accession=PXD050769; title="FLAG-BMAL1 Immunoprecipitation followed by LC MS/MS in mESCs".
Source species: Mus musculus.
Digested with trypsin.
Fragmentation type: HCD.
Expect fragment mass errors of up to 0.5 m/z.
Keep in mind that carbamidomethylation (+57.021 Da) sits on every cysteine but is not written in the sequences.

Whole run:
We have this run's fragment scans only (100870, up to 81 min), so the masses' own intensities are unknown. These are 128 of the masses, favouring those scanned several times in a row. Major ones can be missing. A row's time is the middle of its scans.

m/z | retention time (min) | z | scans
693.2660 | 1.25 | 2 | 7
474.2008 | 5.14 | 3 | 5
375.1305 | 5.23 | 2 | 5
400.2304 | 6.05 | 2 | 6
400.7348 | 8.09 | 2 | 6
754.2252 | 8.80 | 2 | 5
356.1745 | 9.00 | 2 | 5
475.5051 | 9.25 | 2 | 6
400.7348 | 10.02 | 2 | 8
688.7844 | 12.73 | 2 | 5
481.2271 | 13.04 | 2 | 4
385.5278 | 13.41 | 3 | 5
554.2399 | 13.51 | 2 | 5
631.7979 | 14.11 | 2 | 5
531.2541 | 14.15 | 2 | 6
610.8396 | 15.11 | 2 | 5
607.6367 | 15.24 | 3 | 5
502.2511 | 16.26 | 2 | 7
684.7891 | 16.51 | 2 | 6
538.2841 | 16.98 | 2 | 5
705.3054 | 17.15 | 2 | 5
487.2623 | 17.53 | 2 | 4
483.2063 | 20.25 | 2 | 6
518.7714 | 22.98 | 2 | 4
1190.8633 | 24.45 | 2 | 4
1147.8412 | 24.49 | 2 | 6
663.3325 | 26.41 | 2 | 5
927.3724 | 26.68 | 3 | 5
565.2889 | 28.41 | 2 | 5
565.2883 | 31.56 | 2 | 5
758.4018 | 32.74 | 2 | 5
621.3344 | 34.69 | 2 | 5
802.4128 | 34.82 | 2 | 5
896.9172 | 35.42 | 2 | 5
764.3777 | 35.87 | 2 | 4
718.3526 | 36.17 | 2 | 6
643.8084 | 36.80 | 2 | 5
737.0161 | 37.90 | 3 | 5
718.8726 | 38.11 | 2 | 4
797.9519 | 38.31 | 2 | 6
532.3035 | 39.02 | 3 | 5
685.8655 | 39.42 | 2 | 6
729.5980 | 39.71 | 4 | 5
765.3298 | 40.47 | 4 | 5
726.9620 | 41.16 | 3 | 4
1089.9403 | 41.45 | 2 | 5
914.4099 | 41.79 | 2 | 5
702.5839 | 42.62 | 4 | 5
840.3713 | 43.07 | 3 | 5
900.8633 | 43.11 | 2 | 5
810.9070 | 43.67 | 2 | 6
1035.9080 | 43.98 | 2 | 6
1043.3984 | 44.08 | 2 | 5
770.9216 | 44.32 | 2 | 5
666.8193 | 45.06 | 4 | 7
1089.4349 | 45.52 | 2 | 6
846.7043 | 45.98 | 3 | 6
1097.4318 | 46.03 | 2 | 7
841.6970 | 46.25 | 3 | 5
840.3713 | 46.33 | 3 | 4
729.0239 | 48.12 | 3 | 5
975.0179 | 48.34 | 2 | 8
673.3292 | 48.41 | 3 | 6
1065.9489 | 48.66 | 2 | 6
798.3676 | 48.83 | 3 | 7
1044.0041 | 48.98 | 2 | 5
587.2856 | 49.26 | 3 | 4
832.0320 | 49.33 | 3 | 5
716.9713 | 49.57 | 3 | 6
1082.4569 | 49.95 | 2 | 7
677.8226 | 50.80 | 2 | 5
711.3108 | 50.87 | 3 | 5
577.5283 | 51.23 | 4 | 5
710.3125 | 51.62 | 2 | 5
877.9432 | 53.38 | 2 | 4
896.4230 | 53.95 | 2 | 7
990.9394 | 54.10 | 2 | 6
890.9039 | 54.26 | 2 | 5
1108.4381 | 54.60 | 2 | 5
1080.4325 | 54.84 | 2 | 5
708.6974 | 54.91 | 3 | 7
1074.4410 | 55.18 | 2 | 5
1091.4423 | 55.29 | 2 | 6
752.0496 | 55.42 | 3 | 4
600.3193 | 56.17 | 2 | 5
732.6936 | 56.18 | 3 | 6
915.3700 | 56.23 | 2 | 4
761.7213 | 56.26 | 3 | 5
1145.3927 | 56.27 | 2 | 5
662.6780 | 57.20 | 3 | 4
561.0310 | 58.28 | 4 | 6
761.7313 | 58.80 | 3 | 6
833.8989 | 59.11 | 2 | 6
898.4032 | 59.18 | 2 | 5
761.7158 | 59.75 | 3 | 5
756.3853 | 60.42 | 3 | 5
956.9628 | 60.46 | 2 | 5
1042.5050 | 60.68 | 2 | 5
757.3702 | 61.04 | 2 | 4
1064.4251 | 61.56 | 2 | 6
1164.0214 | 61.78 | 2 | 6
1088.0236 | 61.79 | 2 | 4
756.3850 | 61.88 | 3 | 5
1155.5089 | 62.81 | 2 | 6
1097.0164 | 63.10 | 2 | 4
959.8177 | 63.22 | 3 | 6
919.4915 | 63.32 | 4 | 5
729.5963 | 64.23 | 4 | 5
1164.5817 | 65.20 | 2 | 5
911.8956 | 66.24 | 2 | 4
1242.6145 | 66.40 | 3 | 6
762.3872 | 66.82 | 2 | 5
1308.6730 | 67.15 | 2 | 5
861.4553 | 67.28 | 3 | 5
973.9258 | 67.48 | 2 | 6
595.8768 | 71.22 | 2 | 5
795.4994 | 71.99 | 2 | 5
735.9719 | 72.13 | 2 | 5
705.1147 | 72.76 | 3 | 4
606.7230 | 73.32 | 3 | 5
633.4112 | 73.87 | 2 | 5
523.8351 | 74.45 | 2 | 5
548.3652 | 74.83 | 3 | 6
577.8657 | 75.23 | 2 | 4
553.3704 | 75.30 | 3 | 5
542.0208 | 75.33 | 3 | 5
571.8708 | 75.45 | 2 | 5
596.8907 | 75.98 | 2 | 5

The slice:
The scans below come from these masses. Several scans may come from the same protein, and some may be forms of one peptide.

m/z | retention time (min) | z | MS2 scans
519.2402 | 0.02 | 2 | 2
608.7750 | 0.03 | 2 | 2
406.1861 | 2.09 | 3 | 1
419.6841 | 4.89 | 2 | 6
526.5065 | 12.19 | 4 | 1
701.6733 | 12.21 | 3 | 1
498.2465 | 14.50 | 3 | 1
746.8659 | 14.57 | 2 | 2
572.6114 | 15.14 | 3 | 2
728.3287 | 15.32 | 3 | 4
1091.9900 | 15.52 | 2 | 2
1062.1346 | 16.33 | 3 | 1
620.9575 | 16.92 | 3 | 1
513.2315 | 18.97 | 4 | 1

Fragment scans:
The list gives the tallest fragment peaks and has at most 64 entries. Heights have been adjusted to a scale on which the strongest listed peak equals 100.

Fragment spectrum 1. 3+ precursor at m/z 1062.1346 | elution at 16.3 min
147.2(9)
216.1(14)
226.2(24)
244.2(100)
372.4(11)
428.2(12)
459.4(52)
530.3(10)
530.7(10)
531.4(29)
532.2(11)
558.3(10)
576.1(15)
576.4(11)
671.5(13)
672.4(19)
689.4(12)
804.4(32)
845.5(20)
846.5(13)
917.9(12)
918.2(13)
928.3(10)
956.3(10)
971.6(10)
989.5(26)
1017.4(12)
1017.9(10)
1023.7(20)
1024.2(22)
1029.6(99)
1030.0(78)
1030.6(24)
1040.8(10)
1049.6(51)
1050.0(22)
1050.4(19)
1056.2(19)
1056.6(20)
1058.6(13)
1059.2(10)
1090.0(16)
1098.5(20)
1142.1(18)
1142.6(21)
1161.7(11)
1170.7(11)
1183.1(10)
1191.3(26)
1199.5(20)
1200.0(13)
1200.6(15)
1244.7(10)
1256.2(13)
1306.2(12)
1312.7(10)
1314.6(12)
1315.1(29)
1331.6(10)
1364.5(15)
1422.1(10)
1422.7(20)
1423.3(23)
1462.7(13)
Possible identities: {"SGSSQELDGKPSASPQERS[+79.9663]ESDSSPDSKPK": "45%", "SGSSQELDGKPSASPQERSES[+79.9663]DSSPDSKPK": "20%", "SGSSQELDGKPSAS[+79.9663]PQERSESDSSPDSKPK": "15%", "SGSSQELDGKPSASPQERSESDSS[+79.9663]PDSKPK": "10%"}
Protein: Serine/arginine repetitive matrix protein 2 (Srrm2, Q8BTI8)
Fragment ions for the first candidate:
- y2, 244.2
- p-H3PO4^3+, 1029.6
- y4, 459.4
- y20-H3PO4^2+, 1049.6
- b8, 804.4
- y22^2+, 1191.3
- b10, 989.5
- y2-H2O, 226.2
- y19^2+, 1050.0
- y8, 845.5
- y20^2+, 1098.5
- y12^2+ or b7-NH3, 672.4
- p-H2O^3+, 1056.2
- y22-H3PO4^2+, 1142.1
- y8 M+1, 846.5
- y6, 671.5
- a11, 1058.6
- y24-H3PO4^2+, 1256.2
- b25^2+, 1306.2
- b14-NH3 or b26-H3PO4^2+, 1314.6
- b7, 689.4
- b22-H2O^2+, 1161.7
- y3, 372.4
- b22^2+, 1170.7
- b14, 1331.6
- b19-H3PO4^2+ or y26^3+, 956.3
- b28-H3PO4^2+, 1422.1
- b13, 1244.7
- b6-H2O, 558.3
- y1, 147.2

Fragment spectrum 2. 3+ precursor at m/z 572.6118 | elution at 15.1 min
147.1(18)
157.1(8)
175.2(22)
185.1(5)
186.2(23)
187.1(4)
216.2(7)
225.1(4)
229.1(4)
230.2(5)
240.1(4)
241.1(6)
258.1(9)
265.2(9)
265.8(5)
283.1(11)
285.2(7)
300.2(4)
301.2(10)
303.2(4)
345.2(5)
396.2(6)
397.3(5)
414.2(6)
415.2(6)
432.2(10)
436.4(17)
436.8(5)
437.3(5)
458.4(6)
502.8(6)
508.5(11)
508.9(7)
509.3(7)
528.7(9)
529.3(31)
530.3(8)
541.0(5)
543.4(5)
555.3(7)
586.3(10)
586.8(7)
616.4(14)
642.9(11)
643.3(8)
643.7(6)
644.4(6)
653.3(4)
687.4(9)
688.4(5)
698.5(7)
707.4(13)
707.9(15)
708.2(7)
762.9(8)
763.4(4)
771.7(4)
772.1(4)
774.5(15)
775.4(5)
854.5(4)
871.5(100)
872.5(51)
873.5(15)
Possible identities: {"SSQELDGKPSASPQER": "99%"}
Protein: Serine/arginine repetitive matrix protein 2 (Srrm2, Q8BTI8)
Fragment ions:
- y8, 871.5
- y8 M+1, 872.5
- y4, 529.3
- y1 or b2, 175.2
- a2, 147.1
- y8^2+, 436.4
- y7, 774.5
- y13^2+, 707.9
- y5, 616.4
- b13^2+ or y12^2+, 642.9
- b4 or y3, 432.2
- y11^2+, 586.3
- y10^2+, 528.7
- y6, 687.4
- y4^2+, 265.2
- b2-H2O or y1-H2O, 157.1
- y4 M+1, 530.3
- b3-H2O, 285.2
- y7 M+1, 775.4
- y6 M+1, 688.4
- y8-NH3, 854.5
- b3, 303.2

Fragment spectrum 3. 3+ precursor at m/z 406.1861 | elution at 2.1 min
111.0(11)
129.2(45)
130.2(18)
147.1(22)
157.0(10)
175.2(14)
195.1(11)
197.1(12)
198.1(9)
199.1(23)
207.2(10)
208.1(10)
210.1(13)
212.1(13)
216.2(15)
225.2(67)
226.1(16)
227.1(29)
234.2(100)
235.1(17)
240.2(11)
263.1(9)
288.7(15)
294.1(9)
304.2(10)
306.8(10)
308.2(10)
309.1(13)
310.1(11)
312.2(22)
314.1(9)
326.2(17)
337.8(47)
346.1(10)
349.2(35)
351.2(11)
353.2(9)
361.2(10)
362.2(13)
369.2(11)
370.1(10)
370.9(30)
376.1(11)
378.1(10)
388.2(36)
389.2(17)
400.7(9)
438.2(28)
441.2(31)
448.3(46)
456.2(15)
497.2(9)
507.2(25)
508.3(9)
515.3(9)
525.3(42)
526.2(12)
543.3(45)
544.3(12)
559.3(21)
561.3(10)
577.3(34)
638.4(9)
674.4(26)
Possible identities: {"SHSGSSPEVDSK": "99%"}
Protein: Serine/arginine repetitive matrix protein 2 (Srrm2, Q8BTI8)
Fragment ions:
- y2, 234.2
- b2, 225.2
- y6^2+, 337.8
- y4, 448.3
- y1-H2O, 129.2
- b6, 543.3
- b6-H2O, 525.3
- y3, 349.2
- y5, 577.3
- b5-H2O, 438.2
- y6, 674.4
- b3, 312.2
- y1, 147.1
- y5-H2O, 559.3
- b5, 456.2
- y2-H2O, 216.2
- b6-H2O M+1, 526.2
- a2, 197.1
- b6 M+1, 544.3
- b4, 369.2
- b4-H2O, 351.2

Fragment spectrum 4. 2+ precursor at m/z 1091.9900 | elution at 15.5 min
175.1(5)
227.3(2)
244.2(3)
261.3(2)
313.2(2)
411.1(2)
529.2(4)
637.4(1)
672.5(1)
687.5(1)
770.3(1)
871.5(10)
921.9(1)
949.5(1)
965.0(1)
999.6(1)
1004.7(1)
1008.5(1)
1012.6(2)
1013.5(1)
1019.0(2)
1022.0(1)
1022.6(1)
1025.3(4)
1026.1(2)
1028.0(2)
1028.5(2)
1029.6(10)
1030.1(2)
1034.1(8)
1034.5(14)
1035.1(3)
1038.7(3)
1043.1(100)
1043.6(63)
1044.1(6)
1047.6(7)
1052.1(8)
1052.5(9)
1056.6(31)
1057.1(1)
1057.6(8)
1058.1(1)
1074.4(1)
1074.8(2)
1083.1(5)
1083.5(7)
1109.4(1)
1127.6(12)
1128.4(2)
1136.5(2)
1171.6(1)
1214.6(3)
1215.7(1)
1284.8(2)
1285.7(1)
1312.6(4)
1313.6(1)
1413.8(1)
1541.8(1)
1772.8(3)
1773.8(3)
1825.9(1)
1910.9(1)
Possible identities: {"SRS[+79.9663]GSSQELDGKPSASPQER": "85%", "S[+79.9663]RSGSSQELDGKPSASPQER": "10%"}
Protein: Serine/arginine repetitive matrix protein 2 (Srrm2, Q8BTI8)
Fragment ions for the first candidate:
- p-H3PO4^2+, 1043.1
- y10, 1056.6
- b10, 1127.6
- y8, 871.5
- b10-H3PO4, 1029.6
- p-H2O^2+, 1083.1
- y1, 175.1
- y4, 529.2
- b12, 1312.6
- b2, 244.2
- b12-H3PO4, 1214.6
- y17, 1772.8
- y10-H2O, 1038.7
- y17 M+1, 1773.8
- b3, 411.1
- b3-H3PO4, 313.2
- b2-NH3, 227.3
- b10 M+1, 1128.4
- b12-H3PO4 M+1, 1215.7
- b19-H3PO4, 1910.9
- b12 M+1, 1313.6
- b7-H3PO4, 672.5

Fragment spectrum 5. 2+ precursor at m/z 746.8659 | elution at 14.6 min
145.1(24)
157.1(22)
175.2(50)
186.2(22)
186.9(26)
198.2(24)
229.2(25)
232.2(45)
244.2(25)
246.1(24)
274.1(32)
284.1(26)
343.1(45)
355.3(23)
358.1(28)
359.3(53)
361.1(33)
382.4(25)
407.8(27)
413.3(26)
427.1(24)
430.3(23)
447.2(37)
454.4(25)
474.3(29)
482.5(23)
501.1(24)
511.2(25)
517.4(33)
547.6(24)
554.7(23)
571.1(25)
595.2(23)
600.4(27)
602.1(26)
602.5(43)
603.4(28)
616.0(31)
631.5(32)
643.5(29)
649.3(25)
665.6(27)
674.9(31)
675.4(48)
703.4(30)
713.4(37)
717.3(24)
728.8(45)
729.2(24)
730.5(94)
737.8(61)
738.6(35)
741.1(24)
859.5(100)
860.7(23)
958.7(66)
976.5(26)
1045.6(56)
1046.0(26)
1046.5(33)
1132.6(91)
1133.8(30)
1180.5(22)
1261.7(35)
Possible identities: {"SGSESSVEQKN[+0.9840]LAR": "99%"}
Protein: Serine/arginine repetitive matrix protein 2 (Srrm2, Q8BTI8)
Fragment ions:
- y7, 859.5
- y6, 730.5
- y10, 1132.6
- y8, 958.7
- p-H2O^2+, 737.8
- y9, 1045.6
- y3, 359.3
- y1, 175.2
- b4-H2O, 343.1
- b3, 232.2
- y5, 602.5
- y6-NH3, 713.4
- y11, 1261.7
- b4, 361.1
- y11^2+, 631.5
- y12^2+, 674.9
- y10 M+1, 1133.8
- y13^2+, 703.4
- y4, 474.3
- y2-NH3, 229.2
- b2, 145.1
- y2, 246.1
- y7 M+1, 860.7
- b5-H2O or y7^2+, 430.3
- y1-H2O, 157.1

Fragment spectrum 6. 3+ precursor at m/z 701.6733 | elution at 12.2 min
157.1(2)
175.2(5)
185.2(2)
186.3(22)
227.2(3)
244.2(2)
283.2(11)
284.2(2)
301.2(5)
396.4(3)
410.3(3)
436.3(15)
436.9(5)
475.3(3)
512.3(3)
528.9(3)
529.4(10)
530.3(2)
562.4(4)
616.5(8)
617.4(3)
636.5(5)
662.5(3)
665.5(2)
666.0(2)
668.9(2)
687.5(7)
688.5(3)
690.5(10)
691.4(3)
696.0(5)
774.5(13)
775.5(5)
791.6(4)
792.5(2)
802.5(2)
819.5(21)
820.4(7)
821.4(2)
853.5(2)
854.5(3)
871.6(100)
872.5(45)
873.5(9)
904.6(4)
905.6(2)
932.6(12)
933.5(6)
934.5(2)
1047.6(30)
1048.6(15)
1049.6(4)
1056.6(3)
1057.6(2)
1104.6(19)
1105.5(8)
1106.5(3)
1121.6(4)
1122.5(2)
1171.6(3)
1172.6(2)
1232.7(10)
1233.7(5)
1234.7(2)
Against scan 4, this peptide measures about 79.97 Da lighter. The peaks in common include that scan's b2, y1, y4, y8 and y10. Shifted by that mass: that scan's b10 to 1047.6, b12 to 1232.7.
Possible identities: {"SRSGSSQELDGKPSASPQER": "99%"}
Protein: Serine/arginine repetitive matrix protein 2 (Srrm2, Q8BTI8)
Fragment ions:
- y8, 871.6
- y8 M+1, 872.5
- b10, 1047.6
- b8, 819.5
- b11, 1104.6
- b10 M+1, 1048.6
- y8^2+, 436.3
- y7, 774.5
- b9, 932.6
- b12, 1232.7
- b7, 690.5
- y4, 529.4
- b11 M+1, 1105.5
- y5, 616.5
- b8 M+1, 820.4
- y6, 687.5
- b9 M+1, 933.5
- b12 M+1, 1233.7
- y1, 175.2
- y7 M+1, 775.5
- a9, 904.6
- b6, 562.4
- y11, 1171.6
- y5 M+1, 617.4
- y10^2+, 528.9
- y8-NH3, 854.5
- b7 M+1, 691.4
- y4-NH3, 512.3
- b2-NH3, 227.2
- y10, 1056.6
- b5, 475.3
- y6 M+1, 688.5
- b8^2+, 410.3
- y8-H2O, 853.5
- y11 M+1, 1172.6
- b2, 244.2
- y4 M+1, 530.3
- y10 M+1, 1057.6

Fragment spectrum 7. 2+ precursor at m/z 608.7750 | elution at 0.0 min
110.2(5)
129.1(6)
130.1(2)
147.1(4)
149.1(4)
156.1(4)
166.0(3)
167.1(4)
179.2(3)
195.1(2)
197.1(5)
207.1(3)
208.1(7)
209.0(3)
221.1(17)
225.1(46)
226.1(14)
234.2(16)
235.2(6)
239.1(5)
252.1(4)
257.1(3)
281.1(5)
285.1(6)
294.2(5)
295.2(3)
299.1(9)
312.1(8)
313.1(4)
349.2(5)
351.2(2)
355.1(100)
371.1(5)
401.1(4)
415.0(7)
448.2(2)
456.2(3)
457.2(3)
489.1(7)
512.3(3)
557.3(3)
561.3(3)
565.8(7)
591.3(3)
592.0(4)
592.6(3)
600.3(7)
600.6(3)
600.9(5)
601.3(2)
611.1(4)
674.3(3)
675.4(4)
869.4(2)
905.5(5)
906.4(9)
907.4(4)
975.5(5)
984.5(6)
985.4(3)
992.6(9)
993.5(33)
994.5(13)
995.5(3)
Same neutral mass as scan 3, at another charge, but 2 min earlier. The peaks in common include that scan's b2, b3, b5, y1, y2, y3, y4 and y6.
Possible identities: {"SHSGSSPEVDSK": "99%"}
Protein: Serine/arginine repetitive matrix protein 2 (Srrm2, Q8BTI8)
Fragment ions:
- b2, 225.1
- y2, 234.2
- y10, 992.6
- b3, 312.1
- y1-H2O, 129.1
- a2, 197.1
- b3-H2O, 294.2
- H immonium, 110.2
- y9, 905.5
- y3, 349.2
- y10-NH3, 975.5
- y1, 147.1
- y6, 674.3
- b5, 456.2
- b2-H2O, 207.1
- y4, 448.2
- b4-H2O, 351.2

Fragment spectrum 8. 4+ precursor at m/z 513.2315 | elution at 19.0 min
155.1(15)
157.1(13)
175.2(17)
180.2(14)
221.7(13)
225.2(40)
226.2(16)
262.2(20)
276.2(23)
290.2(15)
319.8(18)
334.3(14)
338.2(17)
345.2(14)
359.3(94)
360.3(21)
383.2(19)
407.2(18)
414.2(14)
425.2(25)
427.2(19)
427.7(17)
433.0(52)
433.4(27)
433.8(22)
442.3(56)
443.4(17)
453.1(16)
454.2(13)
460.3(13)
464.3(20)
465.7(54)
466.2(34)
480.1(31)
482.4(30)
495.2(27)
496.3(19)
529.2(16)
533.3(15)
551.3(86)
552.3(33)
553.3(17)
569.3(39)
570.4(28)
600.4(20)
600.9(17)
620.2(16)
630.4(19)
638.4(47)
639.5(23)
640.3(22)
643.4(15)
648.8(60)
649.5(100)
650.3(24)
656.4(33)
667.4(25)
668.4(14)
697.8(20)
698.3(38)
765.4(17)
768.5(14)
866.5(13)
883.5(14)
Possible identities: {"HSLSGSSPGMKDTPQT[+79.9663]PSR": "95%"}
Protein: Serine/arginine repetitive matrix protein 2 (Srrm2, Q8BTI8)
Fragment ions:
- y11^2+, 649.5
- y3, 359.3
- b6-H2O, 551.3
- y4-H3PO4, 442.3
- y12^3+, 465.7
- b7-H2O or y18^3+, 638.4
- b2, 225.2
- b6, 569.3
- b7, 656.4
- b6-H2O M+1, 552.3
- b5, 482.4
- b4, 425.2
- y6-H3PO4, 667.4
- y3 M+1, 360.3
- y2, 262.2
- y12^2+, 697.8
- y11-H3PO4^2+, 600.4
- b5-H2O, 464.3
- y6^2+, 383.2
- b4-H2O, 407.2
- y1, 175.2
- b3, 338.2
- y6, 765.4
- y4-H3PO4 M+1, 443.4
- b13^2+, 643.4
- y7-H3PO4, 768.5
- y5, 668.4
- y8-H3PO4, 883.5
- y3^2+, 180.2
- y7, 866.5

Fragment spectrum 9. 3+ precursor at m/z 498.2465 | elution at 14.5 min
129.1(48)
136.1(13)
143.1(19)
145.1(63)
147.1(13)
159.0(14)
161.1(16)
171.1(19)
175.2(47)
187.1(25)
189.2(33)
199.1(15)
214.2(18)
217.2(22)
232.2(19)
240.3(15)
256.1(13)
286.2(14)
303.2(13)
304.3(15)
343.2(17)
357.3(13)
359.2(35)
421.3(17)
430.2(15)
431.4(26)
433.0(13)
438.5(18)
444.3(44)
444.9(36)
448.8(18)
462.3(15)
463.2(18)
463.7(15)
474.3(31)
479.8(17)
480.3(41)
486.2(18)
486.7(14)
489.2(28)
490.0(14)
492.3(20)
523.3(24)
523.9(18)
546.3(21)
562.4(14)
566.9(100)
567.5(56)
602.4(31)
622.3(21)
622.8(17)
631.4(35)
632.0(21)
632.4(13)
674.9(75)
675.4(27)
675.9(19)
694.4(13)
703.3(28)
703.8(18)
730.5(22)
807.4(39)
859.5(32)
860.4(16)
Same neutral mass as scan 5, in a different charge state and at about the same time. The peaks in common include that scan's y3, y4, y5, y6, y7, y11^2+, y12^2+ and y13^2+.
Possible identities: {"SGSESSVEQKN[+0.9840]LAR": "98%"}
Protein: Serine/arginine repetitive matrix protein 2 (Srrm2, Q8BTI8)
Fragment ions:
- y10^2+, 566.9
- y12^2+, 674.9
- b2, 145.1
- y1, 175.2
- y11^2+, 631.4
- y3, 359.2
- y7, 859.5
- y4, 474.3
- y5, 602.4
- y13^2+, 703.3
- y9^2+, 523.3
- y6, 730.5
- p-H2O^3+, 492.3
- b3, 232.2
- b3-H2O, 214.2
- y7-H2O^2+ or y11^3+, 421.3
- y8^2+, 479.8
- b4-H2O, 343.2
- y7 M+1, 860.4
- y7^2+ or b5-H2O, 430.2

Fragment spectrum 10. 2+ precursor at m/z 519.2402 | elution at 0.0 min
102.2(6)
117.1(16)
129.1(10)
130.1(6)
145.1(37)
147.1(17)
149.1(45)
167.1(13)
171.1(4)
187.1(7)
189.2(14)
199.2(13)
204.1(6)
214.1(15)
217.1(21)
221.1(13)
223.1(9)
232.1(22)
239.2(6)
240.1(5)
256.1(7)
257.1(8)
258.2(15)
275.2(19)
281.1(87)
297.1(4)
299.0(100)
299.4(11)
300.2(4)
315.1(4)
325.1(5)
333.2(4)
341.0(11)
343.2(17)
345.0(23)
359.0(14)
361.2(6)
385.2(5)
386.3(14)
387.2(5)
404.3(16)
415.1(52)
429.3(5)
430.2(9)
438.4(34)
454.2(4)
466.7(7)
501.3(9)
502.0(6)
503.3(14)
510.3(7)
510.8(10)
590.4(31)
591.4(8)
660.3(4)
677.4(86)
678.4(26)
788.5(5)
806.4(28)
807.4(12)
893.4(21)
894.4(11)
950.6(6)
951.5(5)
Compared with scan 5, the neutral mass is about 455.25 Da lighter. The peaks in common include that scan's b2, b3 and b4. Moved by the same mass: that scan's y5 to 147.1 (y1 here), y6 to 275.2 (y2 here), y7 to 404.3 (y3 here), y8 to 503.3 (y4 here), y9 to 590.4 (y5 here).
Possible identities: {"SGSESSVEQK": "99%"}
Protein: Serine/arginine repetitive matrix protein 2 (Srrm2, Q8BTI8)
Fragment ions:
- y6, 677.4
- b2, 145.1
- y8-H2O^2+, 438.4
- y5, 590.4
- y7, 806.4
- y6 M+1, 678.4
- b3, 232.1
- y8, 893.4
- y2, 275.2
- b4-H2O, 343.2
- y1, 147.1
- a2, 117.1
- y3, 404.3
- y2-NH3, 258.2
- b3-H2O, 214.1
- y3-H2O, 386.3
- y4, 503.3
- y7 M+1, 807.4
- y8 M+1, 894.4
- y1-H2O, 129.1
- b5-H2O, 430.2
- y5 M+1, 591.4
- y2-H2O, 257.1
- p-H2O^2+, 510.3
- a3, 204.1
- b4, 361.2
- y9, 950.6
- y7-H2O, 788.5
- y6-NH3, 660.3
- a4, 333.2

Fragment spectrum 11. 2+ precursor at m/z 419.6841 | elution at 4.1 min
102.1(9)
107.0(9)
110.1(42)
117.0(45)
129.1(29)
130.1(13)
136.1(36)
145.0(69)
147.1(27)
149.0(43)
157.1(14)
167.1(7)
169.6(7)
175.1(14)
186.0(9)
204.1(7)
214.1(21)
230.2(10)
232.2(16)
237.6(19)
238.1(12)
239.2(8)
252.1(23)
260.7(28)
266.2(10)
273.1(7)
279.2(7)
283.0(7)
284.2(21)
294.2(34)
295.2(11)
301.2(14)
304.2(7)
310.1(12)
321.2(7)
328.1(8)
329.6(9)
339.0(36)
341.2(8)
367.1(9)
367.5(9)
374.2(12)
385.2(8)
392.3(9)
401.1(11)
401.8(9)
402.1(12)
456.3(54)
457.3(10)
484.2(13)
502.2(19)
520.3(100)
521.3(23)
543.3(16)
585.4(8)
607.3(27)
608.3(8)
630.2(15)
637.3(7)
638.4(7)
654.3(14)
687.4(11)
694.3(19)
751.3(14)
Possible identities: {"SGSSPEM[+15.9949]K": "99%"}
Protein: Serine/arginine repetitive matrix protein 2 (Srrm2, Q8BTI8)
Fragment ions:
- y4, 520.3
- b2, 145.0
- a2, 117.0
- y2, 294.2
- y1-H2O, 129.1
- y4^2+, 260.7
- y1, 147.1
- y5, 607.3
- y4 M+1, 521.3
- b3-H2O, 214.1
- y4-H2O, 502.2
- y6, 694.3
- b3, 232.2
- y7, 751.3
- b4-H2O, 301.2
- y5 M+1, 608.3
- a3, 204.1
- y5^2+, 304.2

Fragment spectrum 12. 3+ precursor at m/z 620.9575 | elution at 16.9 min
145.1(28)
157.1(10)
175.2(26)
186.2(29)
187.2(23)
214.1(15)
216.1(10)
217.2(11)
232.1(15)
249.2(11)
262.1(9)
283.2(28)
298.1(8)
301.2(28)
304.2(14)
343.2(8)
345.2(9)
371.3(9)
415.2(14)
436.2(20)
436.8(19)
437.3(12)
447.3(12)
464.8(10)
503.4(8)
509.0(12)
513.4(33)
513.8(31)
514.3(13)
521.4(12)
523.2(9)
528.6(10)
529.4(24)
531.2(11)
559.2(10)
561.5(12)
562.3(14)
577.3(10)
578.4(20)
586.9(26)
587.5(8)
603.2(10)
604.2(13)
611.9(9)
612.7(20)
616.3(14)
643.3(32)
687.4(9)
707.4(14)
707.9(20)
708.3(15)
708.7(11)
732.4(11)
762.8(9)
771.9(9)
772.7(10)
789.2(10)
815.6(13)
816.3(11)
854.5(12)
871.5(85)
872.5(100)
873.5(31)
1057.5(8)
Against scan 2, this peptide measures about 145.04 Da heavier. The peaks in common include scan 2's y4, y5, y6, y8, y8^2+ and y13^2+.
Possible identities: {"SGSSQ[+0.9840]ELDGKPSASPQER": "60%"}
Protein: Serine/arginine repetitive matrix protein 2 (Srrm2, Q8BTI8), if the peptide is right
Fragment ions:
- y8, 871.5
- y12^2+, 643.3
- b4-H2O, 301.2
- b2, 145.1
- y1, 175.2
- y4, 529.4
- y8^2+, 436.2
- b3, 232.1
- b3-H2O, 214.1
- y2, 304.2
- y3-NH3, 415.2
- y5, 616.3
- y13^2+, 707.4
- y15^2+, 815.6
- b6, 577.3
- y1-H2O, 157.1
- y6, 687.4
- y14^2+, 771.9

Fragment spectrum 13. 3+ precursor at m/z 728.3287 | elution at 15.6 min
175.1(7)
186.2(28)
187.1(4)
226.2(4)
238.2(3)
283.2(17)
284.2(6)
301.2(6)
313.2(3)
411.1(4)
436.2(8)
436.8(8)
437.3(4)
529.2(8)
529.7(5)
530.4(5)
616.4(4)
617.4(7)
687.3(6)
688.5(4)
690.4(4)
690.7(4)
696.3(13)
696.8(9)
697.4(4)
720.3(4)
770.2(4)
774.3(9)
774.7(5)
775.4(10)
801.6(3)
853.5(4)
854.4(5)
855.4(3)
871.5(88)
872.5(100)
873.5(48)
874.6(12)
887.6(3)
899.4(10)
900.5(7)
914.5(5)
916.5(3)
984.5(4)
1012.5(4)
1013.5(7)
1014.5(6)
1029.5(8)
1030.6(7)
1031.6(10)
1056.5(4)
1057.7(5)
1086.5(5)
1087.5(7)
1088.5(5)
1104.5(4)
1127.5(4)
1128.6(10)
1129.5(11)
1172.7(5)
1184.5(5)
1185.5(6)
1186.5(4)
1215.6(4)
Possible identities: {"S[+79.9663]RSGSSQELDGKPSASPQER": "50%", "SRS[+79.9663]GSSQELDGKPSASPQER": "35%", "SRSGS[+79.9663]SQELDGKPSASPQER": "10%"}
Protein: Serine/arginine repetitive matrix protein 2 (Srrm2, Q8BTI8)
Fragment ions for the first candidate:
- y8, 871.5
- b15-H2O^2+, 775.4
- b8, 899.4
- y7, 774.3
- y8^2+, 436.2
- y4, 529.2
- b10-H3PO4, 1029.5
- b8 M+1, 900.5
- y1, 175.1
- y6, 687.3
- b9-H3PO4, 914.5
- b11, 1184.5
- b11-H3PO4, 1086.5
- y8-NH3, 854.4
- y8-H2O, 853.5
- y10, 1056.5
- b3, 411.1
- b9, 1012.5
- b10, 1127.5
- y5, 616.4
- b7, 770.2
- b2-H3PO4, 226.2
- b3-H3PO4, 313.2
- y8-NH3 M+1, 855.4

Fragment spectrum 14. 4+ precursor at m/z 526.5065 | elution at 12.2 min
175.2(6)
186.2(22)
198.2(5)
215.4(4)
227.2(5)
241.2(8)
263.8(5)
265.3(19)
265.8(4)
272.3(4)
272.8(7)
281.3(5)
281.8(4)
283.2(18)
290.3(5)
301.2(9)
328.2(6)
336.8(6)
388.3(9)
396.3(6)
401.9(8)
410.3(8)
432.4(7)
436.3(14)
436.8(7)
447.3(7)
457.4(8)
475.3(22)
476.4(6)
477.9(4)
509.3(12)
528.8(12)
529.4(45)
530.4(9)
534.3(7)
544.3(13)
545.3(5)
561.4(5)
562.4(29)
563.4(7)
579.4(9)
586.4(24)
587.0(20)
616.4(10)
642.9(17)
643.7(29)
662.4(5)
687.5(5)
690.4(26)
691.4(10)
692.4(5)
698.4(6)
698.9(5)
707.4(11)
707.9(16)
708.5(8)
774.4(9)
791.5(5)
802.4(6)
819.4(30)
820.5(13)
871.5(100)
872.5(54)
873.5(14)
The same neutral mass as scan 6, in a different charge state and at about the same time. The peaks in common include that scan's y1, y4, y5, y6, y7, y8, y8^2+ and y10^2+.
Possible identities: {"SRSGSSQELDGKPSASPQER": "99%"}
Protein: Serine/arginine repetitive matrix protein 2 (Srrm2, Q8BTI8)
Fragment ions:
- y8, 871.5
- y8 M+1, 872.5
- y4, 529.4
- b8, 819.4
- b6, 562.4
- b7, 690.4
- y11^2+, 586.4
- b5, 475.3
- y4^2+, 265.3
- y12^2+, 642.9
- y8^2+, 436.3
- b8 M+1, 820.5
- y10^2+, 528.8
- y13^2+, 707.4
- y5, 616.4
- b7 M+1, 691.4
- b4, 388.3
- y7, 774.4
- y4 M+1, 530.4
- b5-H2O, 457.4
- b8^2+, 410.3
- a5, 447.3
- b6 M+1, 563.4
- y3, 432.4
- a6, 534.3
- b5 M+1, 476.4
- y1, 175.2
- b8-NH3, 802.4
- b2-NH3, 227.2
- y6, 687.5
- a7, 662.4
- a8, 791.5
- b6^2+, 281.8

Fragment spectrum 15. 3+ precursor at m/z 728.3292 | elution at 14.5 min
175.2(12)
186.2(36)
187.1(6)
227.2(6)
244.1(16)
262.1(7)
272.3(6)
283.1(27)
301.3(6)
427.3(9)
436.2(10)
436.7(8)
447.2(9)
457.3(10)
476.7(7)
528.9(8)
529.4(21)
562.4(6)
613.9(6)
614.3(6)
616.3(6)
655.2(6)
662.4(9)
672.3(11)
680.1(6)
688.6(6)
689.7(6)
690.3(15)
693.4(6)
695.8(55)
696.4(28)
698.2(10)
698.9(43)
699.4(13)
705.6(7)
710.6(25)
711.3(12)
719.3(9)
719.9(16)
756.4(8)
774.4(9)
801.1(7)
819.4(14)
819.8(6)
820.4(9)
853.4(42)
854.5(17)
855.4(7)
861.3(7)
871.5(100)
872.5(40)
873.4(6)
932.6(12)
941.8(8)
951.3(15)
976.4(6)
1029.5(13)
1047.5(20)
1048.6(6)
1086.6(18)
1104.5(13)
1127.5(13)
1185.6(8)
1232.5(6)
Possible identities: not identified

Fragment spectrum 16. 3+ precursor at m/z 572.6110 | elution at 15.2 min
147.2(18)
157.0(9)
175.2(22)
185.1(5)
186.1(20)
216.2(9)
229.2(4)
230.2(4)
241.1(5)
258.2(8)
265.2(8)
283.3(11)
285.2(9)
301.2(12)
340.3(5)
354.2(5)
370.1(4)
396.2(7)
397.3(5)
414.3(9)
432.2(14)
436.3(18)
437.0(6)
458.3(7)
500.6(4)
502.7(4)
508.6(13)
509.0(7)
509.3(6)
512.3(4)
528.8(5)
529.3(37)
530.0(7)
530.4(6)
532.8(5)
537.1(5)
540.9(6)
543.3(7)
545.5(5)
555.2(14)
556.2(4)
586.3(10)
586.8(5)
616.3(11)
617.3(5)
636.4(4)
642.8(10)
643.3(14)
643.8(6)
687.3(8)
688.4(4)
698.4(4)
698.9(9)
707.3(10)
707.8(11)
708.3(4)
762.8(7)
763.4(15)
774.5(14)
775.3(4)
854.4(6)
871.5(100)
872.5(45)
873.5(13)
The same precursor as scan 2 and at about the same time. Recurring here: scan 2's y5, y6, y7, y8, y8^2+, y10^2+, y11^2+ and y13^2+.
Possible identities: {"SSQELDGKPSASPQER": "99%"}
Protein: Serine/arginine repetitive matrix protein 2 (Srrm2, Q8BTI8)
Fragment ions:
- y8, 871.5
- y8 M+1, 872.5
- y4, 529.3
- y1 or b2, 175.2
- a2, 147.2
- y8^2+, 436.3
- y3 or b4, 432.2
- y7, 774.5
- y13^2+, 707.8
- y5, 616.3
- y11^2+, 586.3
- b13^2+ or y12^2+, 642.8
- b3-H2O, 285.2
- b2-H2O or y1-H2O, 157.0
- y6, 687.3
- y4^2+, 265.2
- b5, 545.5
- y5 M+1, 617.3
- y10^2+, 528.8
- y4-NH3, 512.3
- y7 M+1, 775.3
- y6 M+1, 688.4

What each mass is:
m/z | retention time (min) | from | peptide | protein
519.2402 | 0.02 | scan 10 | SGSESSVEQK | Srrm2
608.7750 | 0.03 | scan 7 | SHSGSSPEVDSK | Srrm2
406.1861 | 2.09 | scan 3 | SHSGSSPEVDSK | Srrm2
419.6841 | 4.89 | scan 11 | SGSSPEM[+15.9949]K | Srrm2
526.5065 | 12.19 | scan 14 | SRSGSSQELDGKPSASPQER | Srrm2
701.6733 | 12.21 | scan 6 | SRSGSSQELDGKPSASPQER | Srrm2
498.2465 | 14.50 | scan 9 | SGSESSVEQKN[+0.9840]LAR | Srrm2
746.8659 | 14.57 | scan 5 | SGSESSVEQKN[+0.9840]LAR | Srrm2
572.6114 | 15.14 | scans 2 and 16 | SSQELDGKPSASPQER | Srrm2
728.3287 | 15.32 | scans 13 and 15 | S[+79.9663]RSGSSQELDGKPSASPQER (site uncertain) | Srrm2
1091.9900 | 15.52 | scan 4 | SRS[+79.9663]GSSQELDGKPSASPQER (site uncertain) | Srrm2
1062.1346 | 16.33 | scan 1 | SGSSQELDGKPSASPQERS[+79.9663]ESDSSPDSKPK (site uncertain) | Srrm2
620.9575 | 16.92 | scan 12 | SGSSQ[+0.9840]ELDGKPSASPQER (uncertain) | Srrm2, if the peptide is right
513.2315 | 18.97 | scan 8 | HSLSGSSPGMKDTPQT[+79.9663]PSR | Srrm2

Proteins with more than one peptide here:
- Scans 1, 2, 3, 4, 5, 6, 7, 8, 9, 10, 11, 13, 14 and 16: 8 peptides of Serine/arginine repetitive matrix protein 2 (Srrm2, Q8BTI8). These scans cover residues 1413-1431, 1473-1486, 1493-1524, 1533-1544 and 1554-1561 of its 2703 residues. Scan 12 may belong here too.